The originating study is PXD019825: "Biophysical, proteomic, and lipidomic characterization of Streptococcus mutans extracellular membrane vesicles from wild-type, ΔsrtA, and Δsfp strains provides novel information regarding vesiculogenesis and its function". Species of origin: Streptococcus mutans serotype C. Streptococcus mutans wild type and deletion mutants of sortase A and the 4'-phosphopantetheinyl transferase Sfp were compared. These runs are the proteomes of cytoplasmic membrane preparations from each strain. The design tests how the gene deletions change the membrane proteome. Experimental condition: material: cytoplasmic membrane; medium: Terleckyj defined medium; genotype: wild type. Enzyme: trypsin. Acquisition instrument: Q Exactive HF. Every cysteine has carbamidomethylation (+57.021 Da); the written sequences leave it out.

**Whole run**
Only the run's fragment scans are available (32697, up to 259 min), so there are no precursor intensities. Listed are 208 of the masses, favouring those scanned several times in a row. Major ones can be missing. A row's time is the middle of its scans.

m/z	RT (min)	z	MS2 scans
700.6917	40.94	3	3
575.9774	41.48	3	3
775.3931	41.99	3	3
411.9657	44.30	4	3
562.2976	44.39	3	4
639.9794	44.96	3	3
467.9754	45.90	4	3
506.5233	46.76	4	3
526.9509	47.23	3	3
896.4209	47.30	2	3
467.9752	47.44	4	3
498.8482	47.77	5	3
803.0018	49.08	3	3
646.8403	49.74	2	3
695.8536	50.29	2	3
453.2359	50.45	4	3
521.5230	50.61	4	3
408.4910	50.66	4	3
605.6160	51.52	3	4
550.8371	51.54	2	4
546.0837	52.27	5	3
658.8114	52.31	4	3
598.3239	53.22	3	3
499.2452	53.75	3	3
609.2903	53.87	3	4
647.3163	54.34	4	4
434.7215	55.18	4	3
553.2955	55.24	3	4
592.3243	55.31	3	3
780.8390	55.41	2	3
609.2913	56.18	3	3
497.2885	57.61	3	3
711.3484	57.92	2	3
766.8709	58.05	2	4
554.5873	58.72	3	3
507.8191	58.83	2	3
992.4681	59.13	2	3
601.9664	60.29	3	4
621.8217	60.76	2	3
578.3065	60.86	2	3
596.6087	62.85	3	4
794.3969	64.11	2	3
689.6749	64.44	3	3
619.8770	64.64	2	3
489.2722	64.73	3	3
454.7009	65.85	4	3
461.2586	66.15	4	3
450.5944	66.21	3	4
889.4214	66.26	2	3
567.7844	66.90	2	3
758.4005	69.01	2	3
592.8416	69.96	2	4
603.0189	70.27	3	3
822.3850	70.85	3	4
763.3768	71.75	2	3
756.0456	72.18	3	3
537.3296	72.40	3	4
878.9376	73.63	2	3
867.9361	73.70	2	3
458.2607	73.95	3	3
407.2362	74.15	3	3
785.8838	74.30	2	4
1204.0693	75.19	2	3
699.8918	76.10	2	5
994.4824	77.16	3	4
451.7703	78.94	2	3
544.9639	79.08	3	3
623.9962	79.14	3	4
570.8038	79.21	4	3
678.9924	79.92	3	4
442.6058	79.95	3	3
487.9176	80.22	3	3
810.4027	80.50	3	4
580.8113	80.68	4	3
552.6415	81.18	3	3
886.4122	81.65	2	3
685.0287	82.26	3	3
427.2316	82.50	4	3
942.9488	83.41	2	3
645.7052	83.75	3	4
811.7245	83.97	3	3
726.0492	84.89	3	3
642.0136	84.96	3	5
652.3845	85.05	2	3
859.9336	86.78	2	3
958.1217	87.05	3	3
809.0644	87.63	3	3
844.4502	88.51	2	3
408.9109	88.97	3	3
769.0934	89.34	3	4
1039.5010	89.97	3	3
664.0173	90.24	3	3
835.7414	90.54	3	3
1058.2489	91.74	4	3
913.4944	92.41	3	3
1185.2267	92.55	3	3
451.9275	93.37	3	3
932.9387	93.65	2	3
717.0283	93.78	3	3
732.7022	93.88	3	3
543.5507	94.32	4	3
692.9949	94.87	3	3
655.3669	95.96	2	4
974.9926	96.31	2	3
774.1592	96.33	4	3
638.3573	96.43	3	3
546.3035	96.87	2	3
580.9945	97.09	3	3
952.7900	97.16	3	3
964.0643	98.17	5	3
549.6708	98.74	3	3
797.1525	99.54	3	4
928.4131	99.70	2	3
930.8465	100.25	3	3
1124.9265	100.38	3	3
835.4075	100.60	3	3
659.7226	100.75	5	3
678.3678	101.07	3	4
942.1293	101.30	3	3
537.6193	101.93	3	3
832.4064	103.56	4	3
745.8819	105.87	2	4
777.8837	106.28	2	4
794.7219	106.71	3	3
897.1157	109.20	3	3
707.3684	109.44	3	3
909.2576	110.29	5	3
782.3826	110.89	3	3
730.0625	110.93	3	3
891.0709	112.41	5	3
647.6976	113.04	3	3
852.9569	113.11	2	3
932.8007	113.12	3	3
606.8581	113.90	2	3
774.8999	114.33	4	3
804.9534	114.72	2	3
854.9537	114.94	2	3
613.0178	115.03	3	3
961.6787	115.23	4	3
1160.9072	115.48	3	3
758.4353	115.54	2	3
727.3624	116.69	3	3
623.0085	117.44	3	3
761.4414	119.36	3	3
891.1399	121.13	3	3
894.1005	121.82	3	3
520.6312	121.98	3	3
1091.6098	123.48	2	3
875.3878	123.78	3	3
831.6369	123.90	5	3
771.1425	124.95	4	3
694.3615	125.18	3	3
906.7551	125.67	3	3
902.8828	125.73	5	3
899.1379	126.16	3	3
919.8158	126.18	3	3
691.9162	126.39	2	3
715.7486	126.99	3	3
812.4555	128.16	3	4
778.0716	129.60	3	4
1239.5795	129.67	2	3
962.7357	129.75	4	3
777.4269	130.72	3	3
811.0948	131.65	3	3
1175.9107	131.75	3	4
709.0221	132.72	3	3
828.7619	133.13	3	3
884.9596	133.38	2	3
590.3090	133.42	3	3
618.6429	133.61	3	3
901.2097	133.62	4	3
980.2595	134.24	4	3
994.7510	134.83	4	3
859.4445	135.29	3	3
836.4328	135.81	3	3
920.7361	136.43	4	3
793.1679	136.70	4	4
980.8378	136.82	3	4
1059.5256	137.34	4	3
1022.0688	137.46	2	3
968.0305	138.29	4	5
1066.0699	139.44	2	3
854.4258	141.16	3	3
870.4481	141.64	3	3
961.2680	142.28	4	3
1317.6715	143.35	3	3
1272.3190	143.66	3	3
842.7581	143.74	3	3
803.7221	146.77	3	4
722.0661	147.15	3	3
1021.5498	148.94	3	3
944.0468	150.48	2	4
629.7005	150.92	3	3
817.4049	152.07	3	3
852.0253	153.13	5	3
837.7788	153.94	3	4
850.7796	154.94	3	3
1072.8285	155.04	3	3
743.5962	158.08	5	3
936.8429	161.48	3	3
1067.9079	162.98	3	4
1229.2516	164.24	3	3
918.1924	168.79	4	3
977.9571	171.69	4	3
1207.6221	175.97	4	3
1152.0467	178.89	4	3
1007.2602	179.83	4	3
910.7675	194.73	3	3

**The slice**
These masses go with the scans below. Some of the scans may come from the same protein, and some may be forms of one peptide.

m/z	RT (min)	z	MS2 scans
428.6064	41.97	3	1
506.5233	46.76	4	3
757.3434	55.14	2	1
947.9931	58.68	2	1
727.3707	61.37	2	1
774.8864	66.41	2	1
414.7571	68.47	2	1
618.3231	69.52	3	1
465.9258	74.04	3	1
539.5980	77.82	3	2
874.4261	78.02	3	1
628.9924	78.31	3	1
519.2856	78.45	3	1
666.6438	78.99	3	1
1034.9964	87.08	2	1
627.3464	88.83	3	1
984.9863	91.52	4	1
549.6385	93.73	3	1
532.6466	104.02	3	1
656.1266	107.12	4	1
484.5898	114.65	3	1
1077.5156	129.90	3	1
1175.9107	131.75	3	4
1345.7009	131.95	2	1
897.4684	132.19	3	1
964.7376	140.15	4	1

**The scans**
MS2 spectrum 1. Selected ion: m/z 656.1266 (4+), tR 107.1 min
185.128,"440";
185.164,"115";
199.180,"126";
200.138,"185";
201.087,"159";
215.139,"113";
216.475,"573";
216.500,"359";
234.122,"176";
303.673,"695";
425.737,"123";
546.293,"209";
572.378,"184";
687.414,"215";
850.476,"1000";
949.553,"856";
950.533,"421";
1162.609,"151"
First choice: AIINLGSHPILLTDNVVYDIVGKR via the M+1 peak (prob. 0.55)
Source protein: Glycerol dehydrogenase (gldA, Q8DVJ3), if the peptide is right
Marked peaks:
b2: 185.128
internal LT: 215.139
y7(2+): 425.737
y5: 572.378
y6: 687.414
y7: 850.476
y8: 949.553

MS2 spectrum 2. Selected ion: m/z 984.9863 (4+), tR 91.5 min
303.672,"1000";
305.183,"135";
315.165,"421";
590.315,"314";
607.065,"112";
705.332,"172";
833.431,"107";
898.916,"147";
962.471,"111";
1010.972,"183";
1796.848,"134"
First choice: TVNVQGGGSGTGLSQVQSGAIQIGN(deam)SDLFAEEKDGIDASK via the M+1 peak (prob. 0.35) / TVNVQGGGSGTGLSQVQSGAIQIGNSDLFAEEKDGIDASK via the M+2 peak (prob. 0.20)
Source protein: Phosphate-binding protein (IGS65_002585, A0AAX1K3K2), if the peptide is right
Marked peaks (best match):
y3: 305.183
b3: 315.165
y6: 590.315
y7: 705.332
y8: 833.431
y17(2+): 898.916
y9: 962.471
y19-NH3(2+): 1010.972
y17: 1796.848

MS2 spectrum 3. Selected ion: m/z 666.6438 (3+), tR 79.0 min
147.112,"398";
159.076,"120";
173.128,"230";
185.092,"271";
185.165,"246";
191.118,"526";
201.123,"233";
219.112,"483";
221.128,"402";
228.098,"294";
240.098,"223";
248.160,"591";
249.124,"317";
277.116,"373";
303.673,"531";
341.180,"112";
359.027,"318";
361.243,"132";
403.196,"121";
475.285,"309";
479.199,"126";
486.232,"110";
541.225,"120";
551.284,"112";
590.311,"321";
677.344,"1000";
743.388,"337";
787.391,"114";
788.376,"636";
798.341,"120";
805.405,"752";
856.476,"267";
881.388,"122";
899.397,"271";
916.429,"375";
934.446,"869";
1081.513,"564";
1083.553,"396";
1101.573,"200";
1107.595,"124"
First choice: FATTMYTTFEQSDNLTK (prob. 0.99)
Source protein: UDP-N-acetylglucosamine--N-acetylmuramyl-(pentapeptide) pyrophosphoryl-undecaprenol N-acetylglucosamine transferase (murG, Q8DVE2)
Marked peaks:
y1: 147.112
a2: 191.118
b2: 219.112
internal TF-CO: 221.128
y2: 248.160
internal TF: 249.124
internal FE: 277.116
y3: 361.243
b4-H2O: 403.196
y4: 475.285
y5: 590.311
y6: 677.344
y7-H2O: 787.391
y7-NH3: 788.376
b7-H2O: 798.341
y7: 805.405
b8-H2O: 899.397
y8-H2O: 916.429
y8: 934.446
y9: 1081.513

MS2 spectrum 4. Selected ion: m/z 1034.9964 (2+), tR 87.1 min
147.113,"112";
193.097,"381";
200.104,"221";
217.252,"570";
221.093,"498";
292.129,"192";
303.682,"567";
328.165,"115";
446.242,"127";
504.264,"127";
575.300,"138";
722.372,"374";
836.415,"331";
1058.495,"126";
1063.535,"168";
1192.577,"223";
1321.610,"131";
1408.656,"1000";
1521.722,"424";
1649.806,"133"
First choice: GYAQQLSEENLNFAELDK (prob. 0.99)
Source protein: UDP-N-acetylglucosamine--N-acetylmuramyl-(pentapeptide) pyrophosphoryl-undecaprenol N-acetylglucosamine transferase (murG, Q8DVE2)
Marked peaks:
y1: 147.113
a2: 193.097
internal AQ: 200.104
b2: 221.093
b3: 292.129
internal LNFA: 446.242
y4: 504.264
y5: 575.300
y6: 722.372
y7: 836.415
y9: 1063.535
y10: 1192.577
y11: 1321.610
y12: 1408.656
y13: 1521.722
y14: 1649.806

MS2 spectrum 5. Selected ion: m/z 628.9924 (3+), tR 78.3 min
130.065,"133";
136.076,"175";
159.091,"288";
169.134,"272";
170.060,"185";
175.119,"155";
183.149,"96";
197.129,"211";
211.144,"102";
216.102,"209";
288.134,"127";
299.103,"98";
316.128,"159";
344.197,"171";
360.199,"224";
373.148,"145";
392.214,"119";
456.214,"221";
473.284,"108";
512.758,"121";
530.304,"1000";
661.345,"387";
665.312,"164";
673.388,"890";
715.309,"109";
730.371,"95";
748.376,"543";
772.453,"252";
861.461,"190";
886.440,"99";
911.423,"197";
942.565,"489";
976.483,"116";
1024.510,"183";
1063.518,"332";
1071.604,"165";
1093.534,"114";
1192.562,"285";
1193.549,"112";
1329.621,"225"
First choice: IPVFVHESDLSMGLANR (prob. 0.99)
Source protein: UDP-N-acetylglucosamine--N-acetylmuramyl-(pentapeptide) pyrophosphoryl-undecaprenol N-acetylglucosamine transferase (murG, Q8DVE2)
Marked peaks:
internal PV-CO: 169.134
y1: 175.119
a2: 183.149
internal PV: 197.129
b2: 211.144
internal PVF: 344.197
y3: 360.199
y4: 473.284
b9(2+): 512.758
y5: 530.304
y6: 661.345
y12(2+): 665.312
y7-H2O: 730.371
y7: 748.376
y8: 861.461
y16(2+): 886.440
y9: 976.483
b9: 1024.510
y10: 1063.518
y11: 1192.562
y12: 1329.621

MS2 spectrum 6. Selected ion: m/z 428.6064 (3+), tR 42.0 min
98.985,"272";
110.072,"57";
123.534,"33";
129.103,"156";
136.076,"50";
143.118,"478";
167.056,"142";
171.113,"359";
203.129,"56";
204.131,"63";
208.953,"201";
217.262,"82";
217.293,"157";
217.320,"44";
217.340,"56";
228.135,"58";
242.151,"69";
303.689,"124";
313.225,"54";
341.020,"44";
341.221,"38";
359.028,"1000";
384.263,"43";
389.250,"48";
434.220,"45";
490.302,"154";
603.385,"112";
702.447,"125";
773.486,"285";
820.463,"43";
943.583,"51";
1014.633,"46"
First choice: VAVAGIAVITNKK (prob. 0.99)
Source protein: Phosphate-binding protein (IGS65_002585, A0AAX1K3K2)
Marked peaks:
y1-H2O: 129.103
a2: 143.118
b2: 171.113
internal VAG: 228.135
internal AVA: 242.151
a4: 313.225
b4: 341.221
y3: 389.250
y4: 490.302
y5: 603.385
y6: 702.447
y7: 773.486
y9: 943.583
y10: 1014.633

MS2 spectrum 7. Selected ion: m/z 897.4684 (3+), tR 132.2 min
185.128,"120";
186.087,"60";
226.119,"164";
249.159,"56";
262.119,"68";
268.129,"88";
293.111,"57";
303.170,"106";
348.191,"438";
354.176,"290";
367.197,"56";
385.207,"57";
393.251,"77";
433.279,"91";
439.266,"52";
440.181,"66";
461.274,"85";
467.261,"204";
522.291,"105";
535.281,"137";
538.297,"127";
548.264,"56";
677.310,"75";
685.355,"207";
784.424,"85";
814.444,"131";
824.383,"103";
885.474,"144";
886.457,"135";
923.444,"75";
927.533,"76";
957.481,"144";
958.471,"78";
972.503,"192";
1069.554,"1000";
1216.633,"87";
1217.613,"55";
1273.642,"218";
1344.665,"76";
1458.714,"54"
First choice: LAYLPQQIASFNAGFPSTVYEFVK (prob. 0.99)
Source protein: Zinc transport system ATP-binding protein AdcC (IGS65_008675, A0AAX1K1V0)
Marked peaks:
b2: 185.128
internal NA: 186.087
internal PQ: 226.119
internal FN: 262.119
internal YE: 293.111
b3: 348.191
internal PQQ: 354.176
internal PSTV: 385.207
y3: 393.251
a4: 433.279
internal YEF: 440.181
b4: 461.274
internal LPQQ: 467.261
y4: 522.291
y9(2+): 535.281
internal PQQIA: 538.297
internal PSTVYE: 677.310
y5: 685.355
y6: 784.424
b7: 814.444
y7: 885.474
b8: 927.533
y8: 972.503
y9: 1069.554
y10: 1216.633
y11: 1273.642
y13: 1458.714

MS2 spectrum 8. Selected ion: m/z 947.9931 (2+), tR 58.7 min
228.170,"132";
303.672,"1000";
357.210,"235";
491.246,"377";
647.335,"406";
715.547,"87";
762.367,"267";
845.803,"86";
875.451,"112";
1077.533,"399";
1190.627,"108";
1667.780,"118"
First choice: VKESGGFITTIDGVTQDK (prob. 0.90)
Source protein: DUF4430 domain-containing protein (IGS65_004505, A0AAX1K5N0)
Marked peaks:
b2: 228.170
b3: 357.210
y4: 491.246
y6: 647.335
y7: 762.367
y8: 875.451
y10: 1077.533
y11: 1190.627
y16: 1667.780

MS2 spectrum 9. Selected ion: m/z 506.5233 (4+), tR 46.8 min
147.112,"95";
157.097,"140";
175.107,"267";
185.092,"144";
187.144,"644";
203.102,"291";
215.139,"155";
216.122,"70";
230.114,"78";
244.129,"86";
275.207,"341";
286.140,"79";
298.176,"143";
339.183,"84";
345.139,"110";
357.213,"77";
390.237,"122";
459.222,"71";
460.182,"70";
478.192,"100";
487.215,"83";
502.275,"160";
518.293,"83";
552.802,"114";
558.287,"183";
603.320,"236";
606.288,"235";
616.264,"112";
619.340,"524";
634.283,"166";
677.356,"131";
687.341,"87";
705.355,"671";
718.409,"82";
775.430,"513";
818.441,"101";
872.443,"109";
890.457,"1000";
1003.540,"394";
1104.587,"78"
Compared with scan 8, the neutral mass is about 128.09 Da heavier. Recurring here: scan 8's b3. Moved by the same mass: that scan's y4 to 619.340 (y5 here), y6 to 775.430 (y7 here), y7 to 890.457 (y8 here), y8 to 1003.540 (y9 here).
First choice: VKESGGFITTIDGVTQDKK (prob. 0.99)
Source protein: DUF4430 domain-containing protein (IGS65_004505, A0AAX1K5N0)
Marked peaks:
y1: 147.112
internal GV: 157.097
internal TT-CO: 175.107
internal TT-H2O: 185.092
internal IT-CO: 187.144
internal TT: 203.102
internal IT: 215.139
internal TQ: 230.114
internal DK: 244.129
y2: 275.207
internal IDG: 286.140
internal TQD: 345.139
b3: 357.213
y3: 390.237
y9(2+): 502.275
y4: 518.293
y10(2+): 552.802
b6: 558.287
y11(2+): 603.320
y5: 619.340
a7: 677.356
b7-H2O: 687.341
b7: 705.355
y6: 718.409
y7: 775.430
b8: 818.441
y8-H2O: 872.443
y8: 890.457
y9: 1003.540
y10: 1104.587

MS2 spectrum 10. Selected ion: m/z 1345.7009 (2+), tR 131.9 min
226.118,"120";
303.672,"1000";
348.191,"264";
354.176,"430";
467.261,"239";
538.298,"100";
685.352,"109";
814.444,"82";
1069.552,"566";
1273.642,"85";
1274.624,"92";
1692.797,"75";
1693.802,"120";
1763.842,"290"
The same neutral mass as scan 7, in a different charge state and at about the same time. Shared peaks include that scan's b3, b7, y5, y9 and y11.
First choice: LAYLPQQIASFNAGFPSTVYEFVK (prob. 0.90)
Source protein: Zinc transport system ATP-binding protein AdcC (IGS65_008675, A0AAX1K1V0)
Marked peaks:
internal PQ: 226.118
b3: 348.191
internal PQQ: 354.176
internal LPQQ: 467.261
internal PQQIA: 538.298
y5: 685.352
b7: 814.444
y9: 1069.552
y11: 1273.642
y15: 1692.797
y15 13C: 1693.802
y16: 1763.842

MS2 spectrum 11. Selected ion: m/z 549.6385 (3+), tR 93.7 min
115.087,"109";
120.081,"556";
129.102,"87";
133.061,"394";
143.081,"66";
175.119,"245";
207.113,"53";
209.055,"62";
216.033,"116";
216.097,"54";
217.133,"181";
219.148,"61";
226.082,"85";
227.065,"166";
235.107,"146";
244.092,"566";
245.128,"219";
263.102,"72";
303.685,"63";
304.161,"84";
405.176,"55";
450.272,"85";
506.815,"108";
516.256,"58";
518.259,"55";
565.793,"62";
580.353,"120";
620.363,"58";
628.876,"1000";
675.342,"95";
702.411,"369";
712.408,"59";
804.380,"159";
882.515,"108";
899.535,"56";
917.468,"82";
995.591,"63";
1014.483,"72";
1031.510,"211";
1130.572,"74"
First choice: DQFPFLGLSTPLRR (prob. 0.90)
Source protein: DNA alkylation repair protein (IGS65_007955, A0AAX1K566)
Marked peaks:
imm(F): 120.081
y1: 175.119
a2: 216.097
internal FP-CO: 217.133
b2-H2O: 226.082
b2-NH3: 227.065
b2: 244.092
internal FP: 245.128
y8(2+): 450.272
y9(2+): 506.815
y10(2+): 580.353
y11-NH3(2+): 620.363
y11(2+): 628.876
y12(2+): 702.411
y6-NH3: 712.408
y8-NH3: 882.515
y8: 899.535
y9-NH3: 995.591
Looks chimeric with: AAIDFLNSSFVNLENKEER [z=4] - b2 143.081, y2 304.161, b5 518.259, y5 675.342, y6 804.380, y7 917.468, y8 1031.510, y9 1130.572

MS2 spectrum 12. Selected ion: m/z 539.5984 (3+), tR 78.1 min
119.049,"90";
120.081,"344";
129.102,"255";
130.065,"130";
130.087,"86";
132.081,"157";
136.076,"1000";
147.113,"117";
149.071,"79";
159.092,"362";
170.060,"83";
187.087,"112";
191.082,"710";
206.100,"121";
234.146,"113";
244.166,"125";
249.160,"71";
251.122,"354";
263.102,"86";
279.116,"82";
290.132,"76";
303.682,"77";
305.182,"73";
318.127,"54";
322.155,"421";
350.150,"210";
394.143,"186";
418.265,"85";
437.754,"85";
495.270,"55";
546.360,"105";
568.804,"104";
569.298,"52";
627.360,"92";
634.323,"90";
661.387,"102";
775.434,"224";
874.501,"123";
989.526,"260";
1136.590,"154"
First choice: YWMFDVNDKLASK (prob. 0.99)
Source protein: DUF4430 domain-containing protein (IGS65_004505, A0AAX1K5N0)
Marked peaks:
imm(F): 120.081
y1-H2O: 129.102
y1-NH3: 130.087
imm(Y): 136.076
y1: 147.113
imm(W): 159.092
y2: 234.146
internal MF-CO: 251.122
internal FD: 263.102
internal MF: 279.116
internal WM-CO: 290.132
y3: 305.182
internal WM: 318.127
a2: 322.155
b2: 350.150
internal MFD: 394.143
y4: 418.265
y8(2+): 437.754
y9(2+): 495.270
y5: 546.360
y10(2+): 568.804
y11(2+): 634.323
y6: 661.387
y7: 775.434
y8: 874.501
y9: 989.526
y10: 1136.590

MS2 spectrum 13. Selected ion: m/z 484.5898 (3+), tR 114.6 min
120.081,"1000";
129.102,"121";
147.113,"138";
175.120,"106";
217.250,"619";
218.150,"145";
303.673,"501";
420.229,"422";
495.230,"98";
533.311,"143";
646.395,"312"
First choice: GGSNTIFELLAMAK (prob. 0.90)
Source protein: UDP-N-acetylglucosamine--N-acetylmuramyl-(pentapeptide) pyrophosphoryl-undecaprenol N-acetylglucosamine transferase (murG, Q8DVE2)
Marked peaks:
imm(F): 120.081
y1-H2O: 129.102
y1: 147.113
y2: 218.150
y4: 420.229
y5: 533.311
y6: 646.395

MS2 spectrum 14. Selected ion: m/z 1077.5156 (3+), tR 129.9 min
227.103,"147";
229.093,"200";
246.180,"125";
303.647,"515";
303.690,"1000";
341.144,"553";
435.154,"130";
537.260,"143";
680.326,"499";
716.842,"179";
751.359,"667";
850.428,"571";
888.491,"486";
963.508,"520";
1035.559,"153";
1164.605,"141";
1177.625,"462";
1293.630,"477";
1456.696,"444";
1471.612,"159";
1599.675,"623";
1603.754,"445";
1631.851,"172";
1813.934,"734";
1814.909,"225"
First choice: NNLEENFHYFYQPEN(deam)LTLLVAGDFDVK (prob. 0.85)
Source protein: Peptidase (SMU_2153c, Q8DRR6)
Marked peaks:
internal PE: 227.103
b2: 229.093
y2: 246.180
y5-NH3(2+): 303.647
y6: 680.326
y7: 751.359
y8: 850.428
y9: 963.508
y11: 1177.625
b11: 1471.612
b12: 1599.675
y15: 1631.851

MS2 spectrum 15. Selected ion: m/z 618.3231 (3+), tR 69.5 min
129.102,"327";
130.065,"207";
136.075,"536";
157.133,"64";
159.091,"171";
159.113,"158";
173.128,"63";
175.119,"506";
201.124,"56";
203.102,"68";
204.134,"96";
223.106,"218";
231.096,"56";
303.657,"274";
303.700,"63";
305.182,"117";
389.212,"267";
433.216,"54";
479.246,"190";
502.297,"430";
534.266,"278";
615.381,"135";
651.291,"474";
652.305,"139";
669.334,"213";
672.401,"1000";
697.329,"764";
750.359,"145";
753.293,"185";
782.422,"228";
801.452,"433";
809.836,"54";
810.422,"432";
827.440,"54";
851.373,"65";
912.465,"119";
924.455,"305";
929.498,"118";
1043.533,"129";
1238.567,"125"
First choice: RFETYLNQEGLIVDR (prob. 0.99)
Source protein: Glycerol dehydrogenase (gldA, Q8DVJ3)
Marked peaks:
imm(Y): 136.075
y1: 175.119
internal ET-CO: 203.102
internal ET: 231.096
y3: 389.212
b3: 433.216
y4: 502.297
b4: 534.266
y5: 615.381
a5: 669.334
y6: 672.401
b5: 697.329
b13(2+): 782.422
y7: 801.452
b6: 810.422
y8-NH3: 912.465
b7: 924.455
y8: 929.498
y9: 1043.533
b10: 1238.567

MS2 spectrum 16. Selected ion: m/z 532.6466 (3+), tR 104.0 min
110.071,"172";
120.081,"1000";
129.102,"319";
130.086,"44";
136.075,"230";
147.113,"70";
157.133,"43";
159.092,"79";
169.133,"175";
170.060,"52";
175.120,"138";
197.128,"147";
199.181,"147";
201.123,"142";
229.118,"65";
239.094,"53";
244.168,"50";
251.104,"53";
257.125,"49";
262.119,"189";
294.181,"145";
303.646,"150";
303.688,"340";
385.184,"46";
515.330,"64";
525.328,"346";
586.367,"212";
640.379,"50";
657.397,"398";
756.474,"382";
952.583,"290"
First choice: GGFVSVPPVVAANLLR (prob. 0.99)
Source protein: UDP-N-acetylglucosamine--N-acetylmuramyl-(pentapeptide) pyrophosphoryl-undecaprenol N-acetylglucosamine transferase (murG, Q8DVE2)
Marked peaks:
imm(F): 120.081
internal VP-CO: 169.133
y1: 175.120
internal VP: 197.128
internal AAN: 257.125
b3: 262.119
internal VPP: 294.181
y4: 515.330
y10(2+): 525.328
y5: 586.367
y6-NH3: 640.379
y6: 657.397
y7: 756.474
y9: 952.583

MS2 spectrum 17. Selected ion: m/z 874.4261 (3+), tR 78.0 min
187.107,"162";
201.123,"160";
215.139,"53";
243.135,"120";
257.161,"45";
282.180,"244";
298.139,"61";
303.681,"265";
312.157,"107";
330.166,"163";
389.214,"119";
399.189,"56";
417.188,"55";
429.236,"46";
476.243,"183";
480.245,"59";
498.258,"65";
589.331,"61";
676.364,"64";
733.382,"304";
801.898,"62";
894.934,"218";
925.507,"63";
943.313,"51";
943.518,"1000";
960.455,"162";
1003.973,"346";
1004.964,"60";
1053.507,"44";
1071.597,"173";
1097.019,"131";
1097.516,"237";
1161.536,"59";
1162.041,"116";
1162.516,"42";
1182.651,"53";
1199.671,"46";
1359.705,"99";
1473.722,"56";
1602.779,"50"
First choice: none found

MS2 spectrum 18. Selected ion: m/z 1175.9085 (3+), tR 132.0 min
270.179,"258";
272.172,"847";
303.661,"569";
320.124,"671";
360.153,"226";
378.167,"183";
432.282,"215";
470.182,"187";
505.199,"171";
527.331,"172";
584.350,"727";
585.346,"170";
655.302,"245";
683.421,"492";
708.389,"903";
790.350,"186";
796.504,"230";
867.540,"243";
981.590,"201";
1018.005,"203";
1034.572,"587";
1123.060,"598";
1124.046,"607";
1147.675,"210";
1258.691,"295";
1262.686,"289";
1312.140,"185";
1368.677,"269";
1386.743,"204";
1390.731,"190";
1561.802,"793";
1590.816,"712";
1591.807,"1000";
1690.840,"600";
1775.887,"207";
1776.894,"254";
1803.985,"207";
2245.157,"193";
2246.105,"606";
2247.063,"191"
First choice: unknown

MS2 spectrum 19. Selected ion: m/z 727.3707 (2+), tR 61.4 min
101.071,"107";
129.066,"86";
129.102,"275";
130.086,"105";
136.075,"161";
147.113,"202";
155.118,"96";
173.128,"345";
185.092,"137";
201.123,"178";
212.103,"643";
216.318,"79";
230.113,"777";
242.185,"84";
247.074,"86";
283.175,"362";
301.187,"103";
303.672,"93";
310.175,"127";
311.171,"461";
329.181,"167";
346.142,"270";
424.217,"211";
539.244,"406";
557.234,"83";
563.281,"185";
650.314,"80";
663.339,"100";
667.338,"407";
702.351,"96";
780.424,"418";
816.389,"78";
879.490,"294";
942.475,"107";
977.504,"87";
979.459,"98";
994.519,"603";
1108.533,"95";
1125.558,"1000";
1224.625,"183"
First choice: GATVMDVLKDNYK (prob. 0.99)
Source protein: DUF4430 domain-containing protein (IGS65_004505, A0AAX1K5N0)
Marked peaks:
a2: 101.071
b2: 129.066
y1-H2O: 129.102
y1-NH3: 130.086
imm(Y): 136.075
y1: 147.113
internal TV-CO: 173.128
internal TV: 201.123
b3-H2O: 212.103
b3: 230.113
internal LK: 242.185
internal MD: 247.074
a4: 301.187
y2: 310.175
b4-H2O: 311.171
b4: 329.181
internal VMD: 346.142
y3: 424.217
y4: 539.244
b6-H2O: 557.234
y9(2+): 563.281
y5-NH3: 650.314
y11(2+): 663.339
y5: 667.338
y6: 780.424
y7: 879.490
y8: 994.519
y9-NH3: 1108.533
y9: 1125.558
y10: 1224.625

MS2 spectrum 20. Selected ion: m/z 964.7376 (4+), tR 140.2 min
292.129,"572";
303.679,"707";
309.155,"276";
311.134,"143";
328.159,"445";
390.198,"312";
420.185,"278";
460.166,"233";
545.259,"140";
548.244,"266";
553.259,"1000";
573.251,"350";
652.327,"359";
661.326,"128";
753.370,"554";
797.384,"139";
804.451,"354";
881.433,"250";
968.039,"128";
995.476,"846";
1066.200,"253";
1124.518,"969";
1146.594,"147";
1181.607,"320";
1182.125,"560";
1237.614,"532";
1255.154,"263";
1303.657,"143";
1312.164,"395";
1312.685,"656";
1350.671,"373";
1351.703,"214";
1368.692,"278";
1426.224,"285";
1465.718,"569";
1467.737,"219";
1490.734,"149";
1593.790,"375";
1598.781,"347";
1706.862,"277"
First choice: GYAQQLSEENLNFAELDKVIKDLLENQTVYQDK (prob. 0.99)
Source protein: UDP-N-acetylglucosamine--N-acetylmuramyl-(pentapeptide) pyrophosphoryl-undecaprenol N-acetylglucosamine transferase (murG, Q8DVE2)
Marked peaks:
b3: 292.129
internal AQQ: 328.159
y3: 390.198
b4: 420.185
internal SEEN: 460.166
b5: 548.244
y4: 553.259
y5: 652.327
b6: 661.326
y6: 753.370
y7: 881.433
y8: 995.476
y9: 1124.518
y20(2+): 1181.607
y10: 1237.614
y21(2+): 1255.154
y22-NH3(2+): 1303.657
y22(2+): 1312.164
y11: 1350.671
y23(2+): 1368.692
y12: 1465.718
y13: 1593.790
y14: 1706.862

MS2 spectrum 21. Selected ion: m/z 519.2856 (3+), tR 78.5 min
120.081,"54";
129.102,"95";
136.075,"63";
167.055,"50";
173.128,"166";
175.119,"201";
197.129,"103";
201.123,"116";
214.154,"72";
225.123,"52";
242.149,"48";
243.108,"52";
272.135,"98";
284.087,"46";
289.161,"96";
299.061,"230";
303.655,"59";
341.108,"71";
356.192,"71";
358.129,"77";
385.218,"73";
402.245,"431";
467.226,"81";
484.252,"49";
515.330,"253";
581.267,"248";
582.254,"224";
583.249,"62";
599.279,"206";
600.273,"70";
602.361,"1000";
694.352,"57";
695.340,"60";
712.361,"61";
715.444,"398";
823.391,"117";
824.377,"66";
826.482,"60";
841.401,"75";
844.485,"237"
First choice: QLGGQDLEISIINR (prob. 0.99)
Source protein: Phosphate-binding protein (IGS65_002585, A0AAX1K3K2)
Marked peaks:
internal IS-CO: 173.128
y1: 175.119
internal IS: 201.123
a2: 214.154
b2-NH3: 225.123
b2: 242.149
internal GGQ: 243.108
y2-NH3: 272.135
y2: 289.161
b4: 356.192
y3-NH3: 385.218
y3: 402.245
b5-NH3: 467.226
b5: 484.252
y4: 515.330
b6-H2O: 581.267
b6-NH3: 582.254
b6: 599.279
y5: 602.361
b7-H2O: 694.352
b7-NH3: 695.340
b7: 712.361
y6: 715.444
b8-H2O: 823.391
b8-NH3: 824.377
y7-H2O: 826.482
b8: 841.401
y7: 844.485

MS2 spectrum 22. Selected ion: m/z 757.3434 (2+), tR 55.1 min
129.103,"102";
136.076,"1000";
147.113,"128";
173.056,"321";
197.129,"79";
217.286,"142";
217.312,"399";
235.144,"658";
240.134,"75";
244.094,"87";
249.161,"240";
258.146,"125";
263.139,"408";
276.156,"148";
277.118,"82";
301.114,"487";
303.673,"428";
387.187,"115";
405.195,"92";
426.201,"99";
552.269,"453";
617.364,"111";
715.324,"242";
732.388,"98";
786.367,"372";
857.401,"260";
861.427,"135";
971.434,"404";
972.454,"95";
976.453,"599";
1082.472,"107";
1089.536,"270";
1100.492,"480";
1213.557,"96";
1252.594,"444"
First choice: GDQLENAAYFEEK (prob. 0.99)
Source protein: UDP-N-acetylglucosamine--N-acetylmuramyl-(pentapeptide) pyrophosphoryl-undecaprenol N-acetylglucosamine transferase (murG, Q8DVE2)
Marked peaks:
y1-H2O: 129.103
imm(Y): 136.076
y1: 147.113
b2: 173.056
internal DQ: 244.094
y2-H2O: 258.146
y2: 276.156
internal FE: 277.118
b3: 301.114
y3-H2O: 387.187
y3: 405.195
y4: 552.269
y5: 715.324
y6: 786.367
y7: 857.401
y8: 971.434
y9-H2O: 1082.472
y9: 1100.492
y10: 1213.557
Looks chimeric with: VYYLDEDSGQVVK [z=2] - b2 263.139, b3 426.201, y6 617.364, y7 732.388, y8 861.427, y9 976.453, y10 1089.536

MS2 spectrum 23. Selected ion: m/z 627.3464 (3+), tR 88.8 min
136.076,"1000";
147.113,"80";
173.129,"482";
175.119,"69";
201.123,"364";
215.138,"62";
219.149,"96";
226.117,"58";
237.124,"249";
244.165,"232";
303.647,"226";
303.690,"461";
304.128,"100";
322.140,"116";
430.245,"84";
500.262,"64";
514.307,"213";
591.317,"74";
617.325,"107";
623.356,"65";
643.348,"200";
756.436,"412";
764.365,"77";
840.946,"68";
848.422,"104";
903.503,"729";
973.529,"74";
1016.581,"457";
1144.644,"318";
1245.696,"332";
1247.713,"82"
First choice: VTYGTLTQLFLENRPK (prob. 0.99)
Source protein: Glycerol dehydrogenase (gldA, Q8DVJ3)
Marked peaks:
imm(Y): 136.076
y1: 147.113
a2: 173.129
b2: 201.123
internal TL: 215.138
y2: 244.165
internal TYG-H2O: 304.128
internal TYG: 322.140
y4: 514.307
b6-H2O: 617.325
y10(2+): 623.356
y5: 643.348
y6: 756.436
y7: 903.503
y8: 1016.581
y9: 1144.644
y10: 1245.696

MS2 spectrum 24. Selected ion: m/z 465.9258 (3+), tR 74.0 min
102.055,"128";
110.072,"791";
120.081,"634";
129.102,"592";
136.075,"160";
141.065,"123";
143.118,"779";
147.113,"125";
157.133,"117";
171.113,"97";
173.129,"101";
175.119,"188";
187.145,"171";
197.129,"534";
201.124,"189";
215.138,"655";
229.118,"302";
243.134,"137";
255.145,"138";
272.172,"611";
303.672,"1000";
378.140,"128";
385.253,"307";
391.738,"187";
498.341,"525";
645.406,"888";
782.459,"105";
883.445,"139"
First choice: ELLEEHFLIPR (prob. 0.99)
Source protein: Pseudouridine synthase (IGS65_008875, A0AAX1K1Z7)
Marked peaks:
a1: 102.055
imm(H): 110.072
imm(F): 120.081
y1: 175.119
a2: 215.138
b2: 243.134
y2-NH3: 255.145
y2: 272.172
y3: 385.253
y6(2+): 391.738
y4: 498.341
y5: 645.406
y6: 782.459

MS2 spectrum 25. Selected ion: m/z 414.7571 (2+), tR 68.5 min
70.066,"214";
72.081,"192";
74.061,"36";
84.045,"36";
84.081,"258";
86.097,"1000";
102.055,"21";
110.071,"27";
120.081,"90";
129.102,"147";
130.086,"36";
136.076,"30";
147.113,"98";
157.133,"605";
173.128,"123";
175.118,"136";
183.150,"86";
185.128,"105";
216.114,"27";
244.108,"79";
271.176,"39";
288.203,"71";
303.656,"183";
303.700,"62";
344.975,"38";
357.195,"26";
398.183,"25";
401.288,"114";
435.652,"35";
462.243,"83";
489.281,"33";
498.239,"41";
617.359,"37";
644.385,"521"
First choice: AIGWILR (prob. 0.95)
Source protein: DNA alkylation repair protein (IGS65_007955, A0AAX1K566)
Marked peaks:
imm(L/I): 86.097
a2: 157.133
y1: 175.118
b2: 185.128
internal GW-CO: 216.114
internal GW: 244.108
y2-NH3: 271.176
y2: 288.203
y3: 401.288
y5: 644.385

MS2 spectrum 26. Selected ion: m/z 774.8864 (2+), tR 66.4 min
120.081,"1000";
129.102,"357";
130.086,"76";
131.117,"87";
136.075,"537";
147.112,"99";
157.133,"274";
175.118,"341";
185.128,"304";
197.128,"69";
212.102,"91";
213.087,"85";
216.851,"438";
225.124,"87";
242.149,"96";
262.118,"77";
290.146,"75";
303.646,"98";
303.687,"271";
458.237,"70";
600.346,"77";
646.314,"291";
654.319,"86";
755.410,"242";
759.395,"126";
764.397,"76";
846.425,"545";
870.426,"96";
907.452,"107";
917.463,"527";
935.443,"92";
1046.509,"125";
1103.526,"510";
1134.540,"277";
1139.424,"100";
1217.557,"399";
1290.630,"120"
First choice: IAFNGEASINEIDR (prob. 0.99)
Source protein: Glycerol dehydrogenase (gldA, Q8DVJ3)
Marked peaks:
imm(F): 120.081
a2: 157.133
y1: 175.118
b2: 185.128
internal FN: 262.118
y2: 290.146
y5: 646.314
y6: 759.395
y7: 846.425
y8: 917.463
y9: 1046.509
y10: 1103.526
y11: 1217.557

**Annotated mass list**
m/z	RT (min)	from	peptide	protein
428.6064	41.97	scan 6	VAVAGIAVITNKK	Phosphate-binding protein (A0AAX1K3K2)
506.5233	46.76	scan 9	VKESGGFITTIDGVTQDKK	DUF4430 domain-containing protein (A0AAX1K5N0)
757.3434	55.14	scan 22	GDQLENAAYFEEK	murG
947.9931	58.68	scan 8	VKESGGFITTIDGVTQDK	DUF4430 domain-containing protein (A0AAX1K5N0)
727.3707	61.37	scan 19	GATVMDVLKDNYK	DUF4430 domain-containing protein (A0AAX1K5N0)
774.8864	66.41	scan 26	IAFNGEASINEIDR	gldA
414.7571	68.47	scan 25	AIGWILR	DNA alkylation repair protein (A0AAX1K566)
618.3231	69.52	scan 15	RFETYLNQEGLIVDR	gldA
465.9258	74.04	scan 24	ELLEEHFLIPR	Pseudouridine synthase (A0AAX1K1Z7)
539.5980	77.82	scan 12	YWMFDVNDKLASK	DUF4430 domain-containing protein (A0AAX1K5N0)
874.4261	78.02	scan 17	not assigned	-
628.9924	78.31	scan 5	IPVFVHESDLSMGLANR	murG
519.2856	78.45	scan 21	QLGGQDLEISIINR	Phosphate-binding protein (A0AAX1K3K2)
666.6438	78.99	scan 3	FATTMYTTFEQSDNLTK	murG
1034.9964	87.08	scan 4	GYAQQLSEENLNFAELDK	murG
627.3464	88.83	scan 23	VTYGTLTQLFLENRPK	gldA
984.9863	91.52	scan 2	TVNVQGGGSGTGLSQVQSGAIQIGN(deam)SDLFAEEKDGIDASK via the M+1 peak (only a guess)	Phosphate-binding protein (A0AAX1K3K2), if the peptide is right
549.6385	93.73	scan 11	DQFPFLGLSTPLRR	DNA alkylation repair protein (A0AAX1K566)
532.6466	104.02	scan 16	GGFVSVPPVVAANLLR	murG
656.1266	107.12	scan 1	AIINLGSHPILLTDNVVYDIVGKR via the M+1 peak (uncertain)	gldA, if the peptide is right
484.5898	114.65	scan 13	GGSNTIFELLAMAK	murG
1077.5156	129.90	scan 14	NNLEENFHYFYQPEN(deam)LTLLVAGDFDVK	Peptidase (Q8DRR6)
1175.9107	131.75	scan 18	not assigned	-
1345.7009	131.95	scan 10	LAYLPQQIASFNAGFPSTVYEFVK	Zinc transport system ATP-binding protein AdcC (A0AAX1K1V0)
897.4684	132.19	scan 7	LAYLPQQIASFNAGFPSTVYEFVK	Zinc transport system ATP-binding protein AdcC (A0AAX1K1V0)
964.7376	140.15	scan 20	GYAQQLSEENLNFAELDKVIKDLLENQTVYQDK	murG

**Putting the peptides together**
- Scans 3, 4, 5, 13, 16, 20 and 22: 7 peptides of UDP-N-acetylglucosamine--N-acetylmuramyl-(pentapeptide) pyrophosphoryl-undecaprenol N-acetylglucosamine transferase (murG, Q8DVE2). These scans cover residues 103-135, 140-156, 261-274 and 288-333 of its 361 residues.
- Scans 6 and 21: 2 peptides of Phosphate-binding protein (IGS65_002585, A0AAX1K3K2). These scans cover residues 104-116 and 140-153 of its 287 residues. Scan 2 may belong here too.
- Scans 8, 9, 12 and 19: 4 peptides of DUF4430 domain-containing protein (IGS65_004505, A0AAX1K5N0). These scans cover residues 58-89 and 93-105 of its 129 residues.
- Scans 11 and 25: 2 peptides of DNA alkylation repair protein (IGS65_007955, A0AAX1K566). These scans cover residues 38-51 and 189-195 of its 228 residues.
- Scans 15, 23 and 26: 3 peptides of Glycerol dehydrogenase (gldA, Q8DVJ3). These scans cover residues 47-75 and 276-291 of its 364 residues. Scan 1 may belong here too.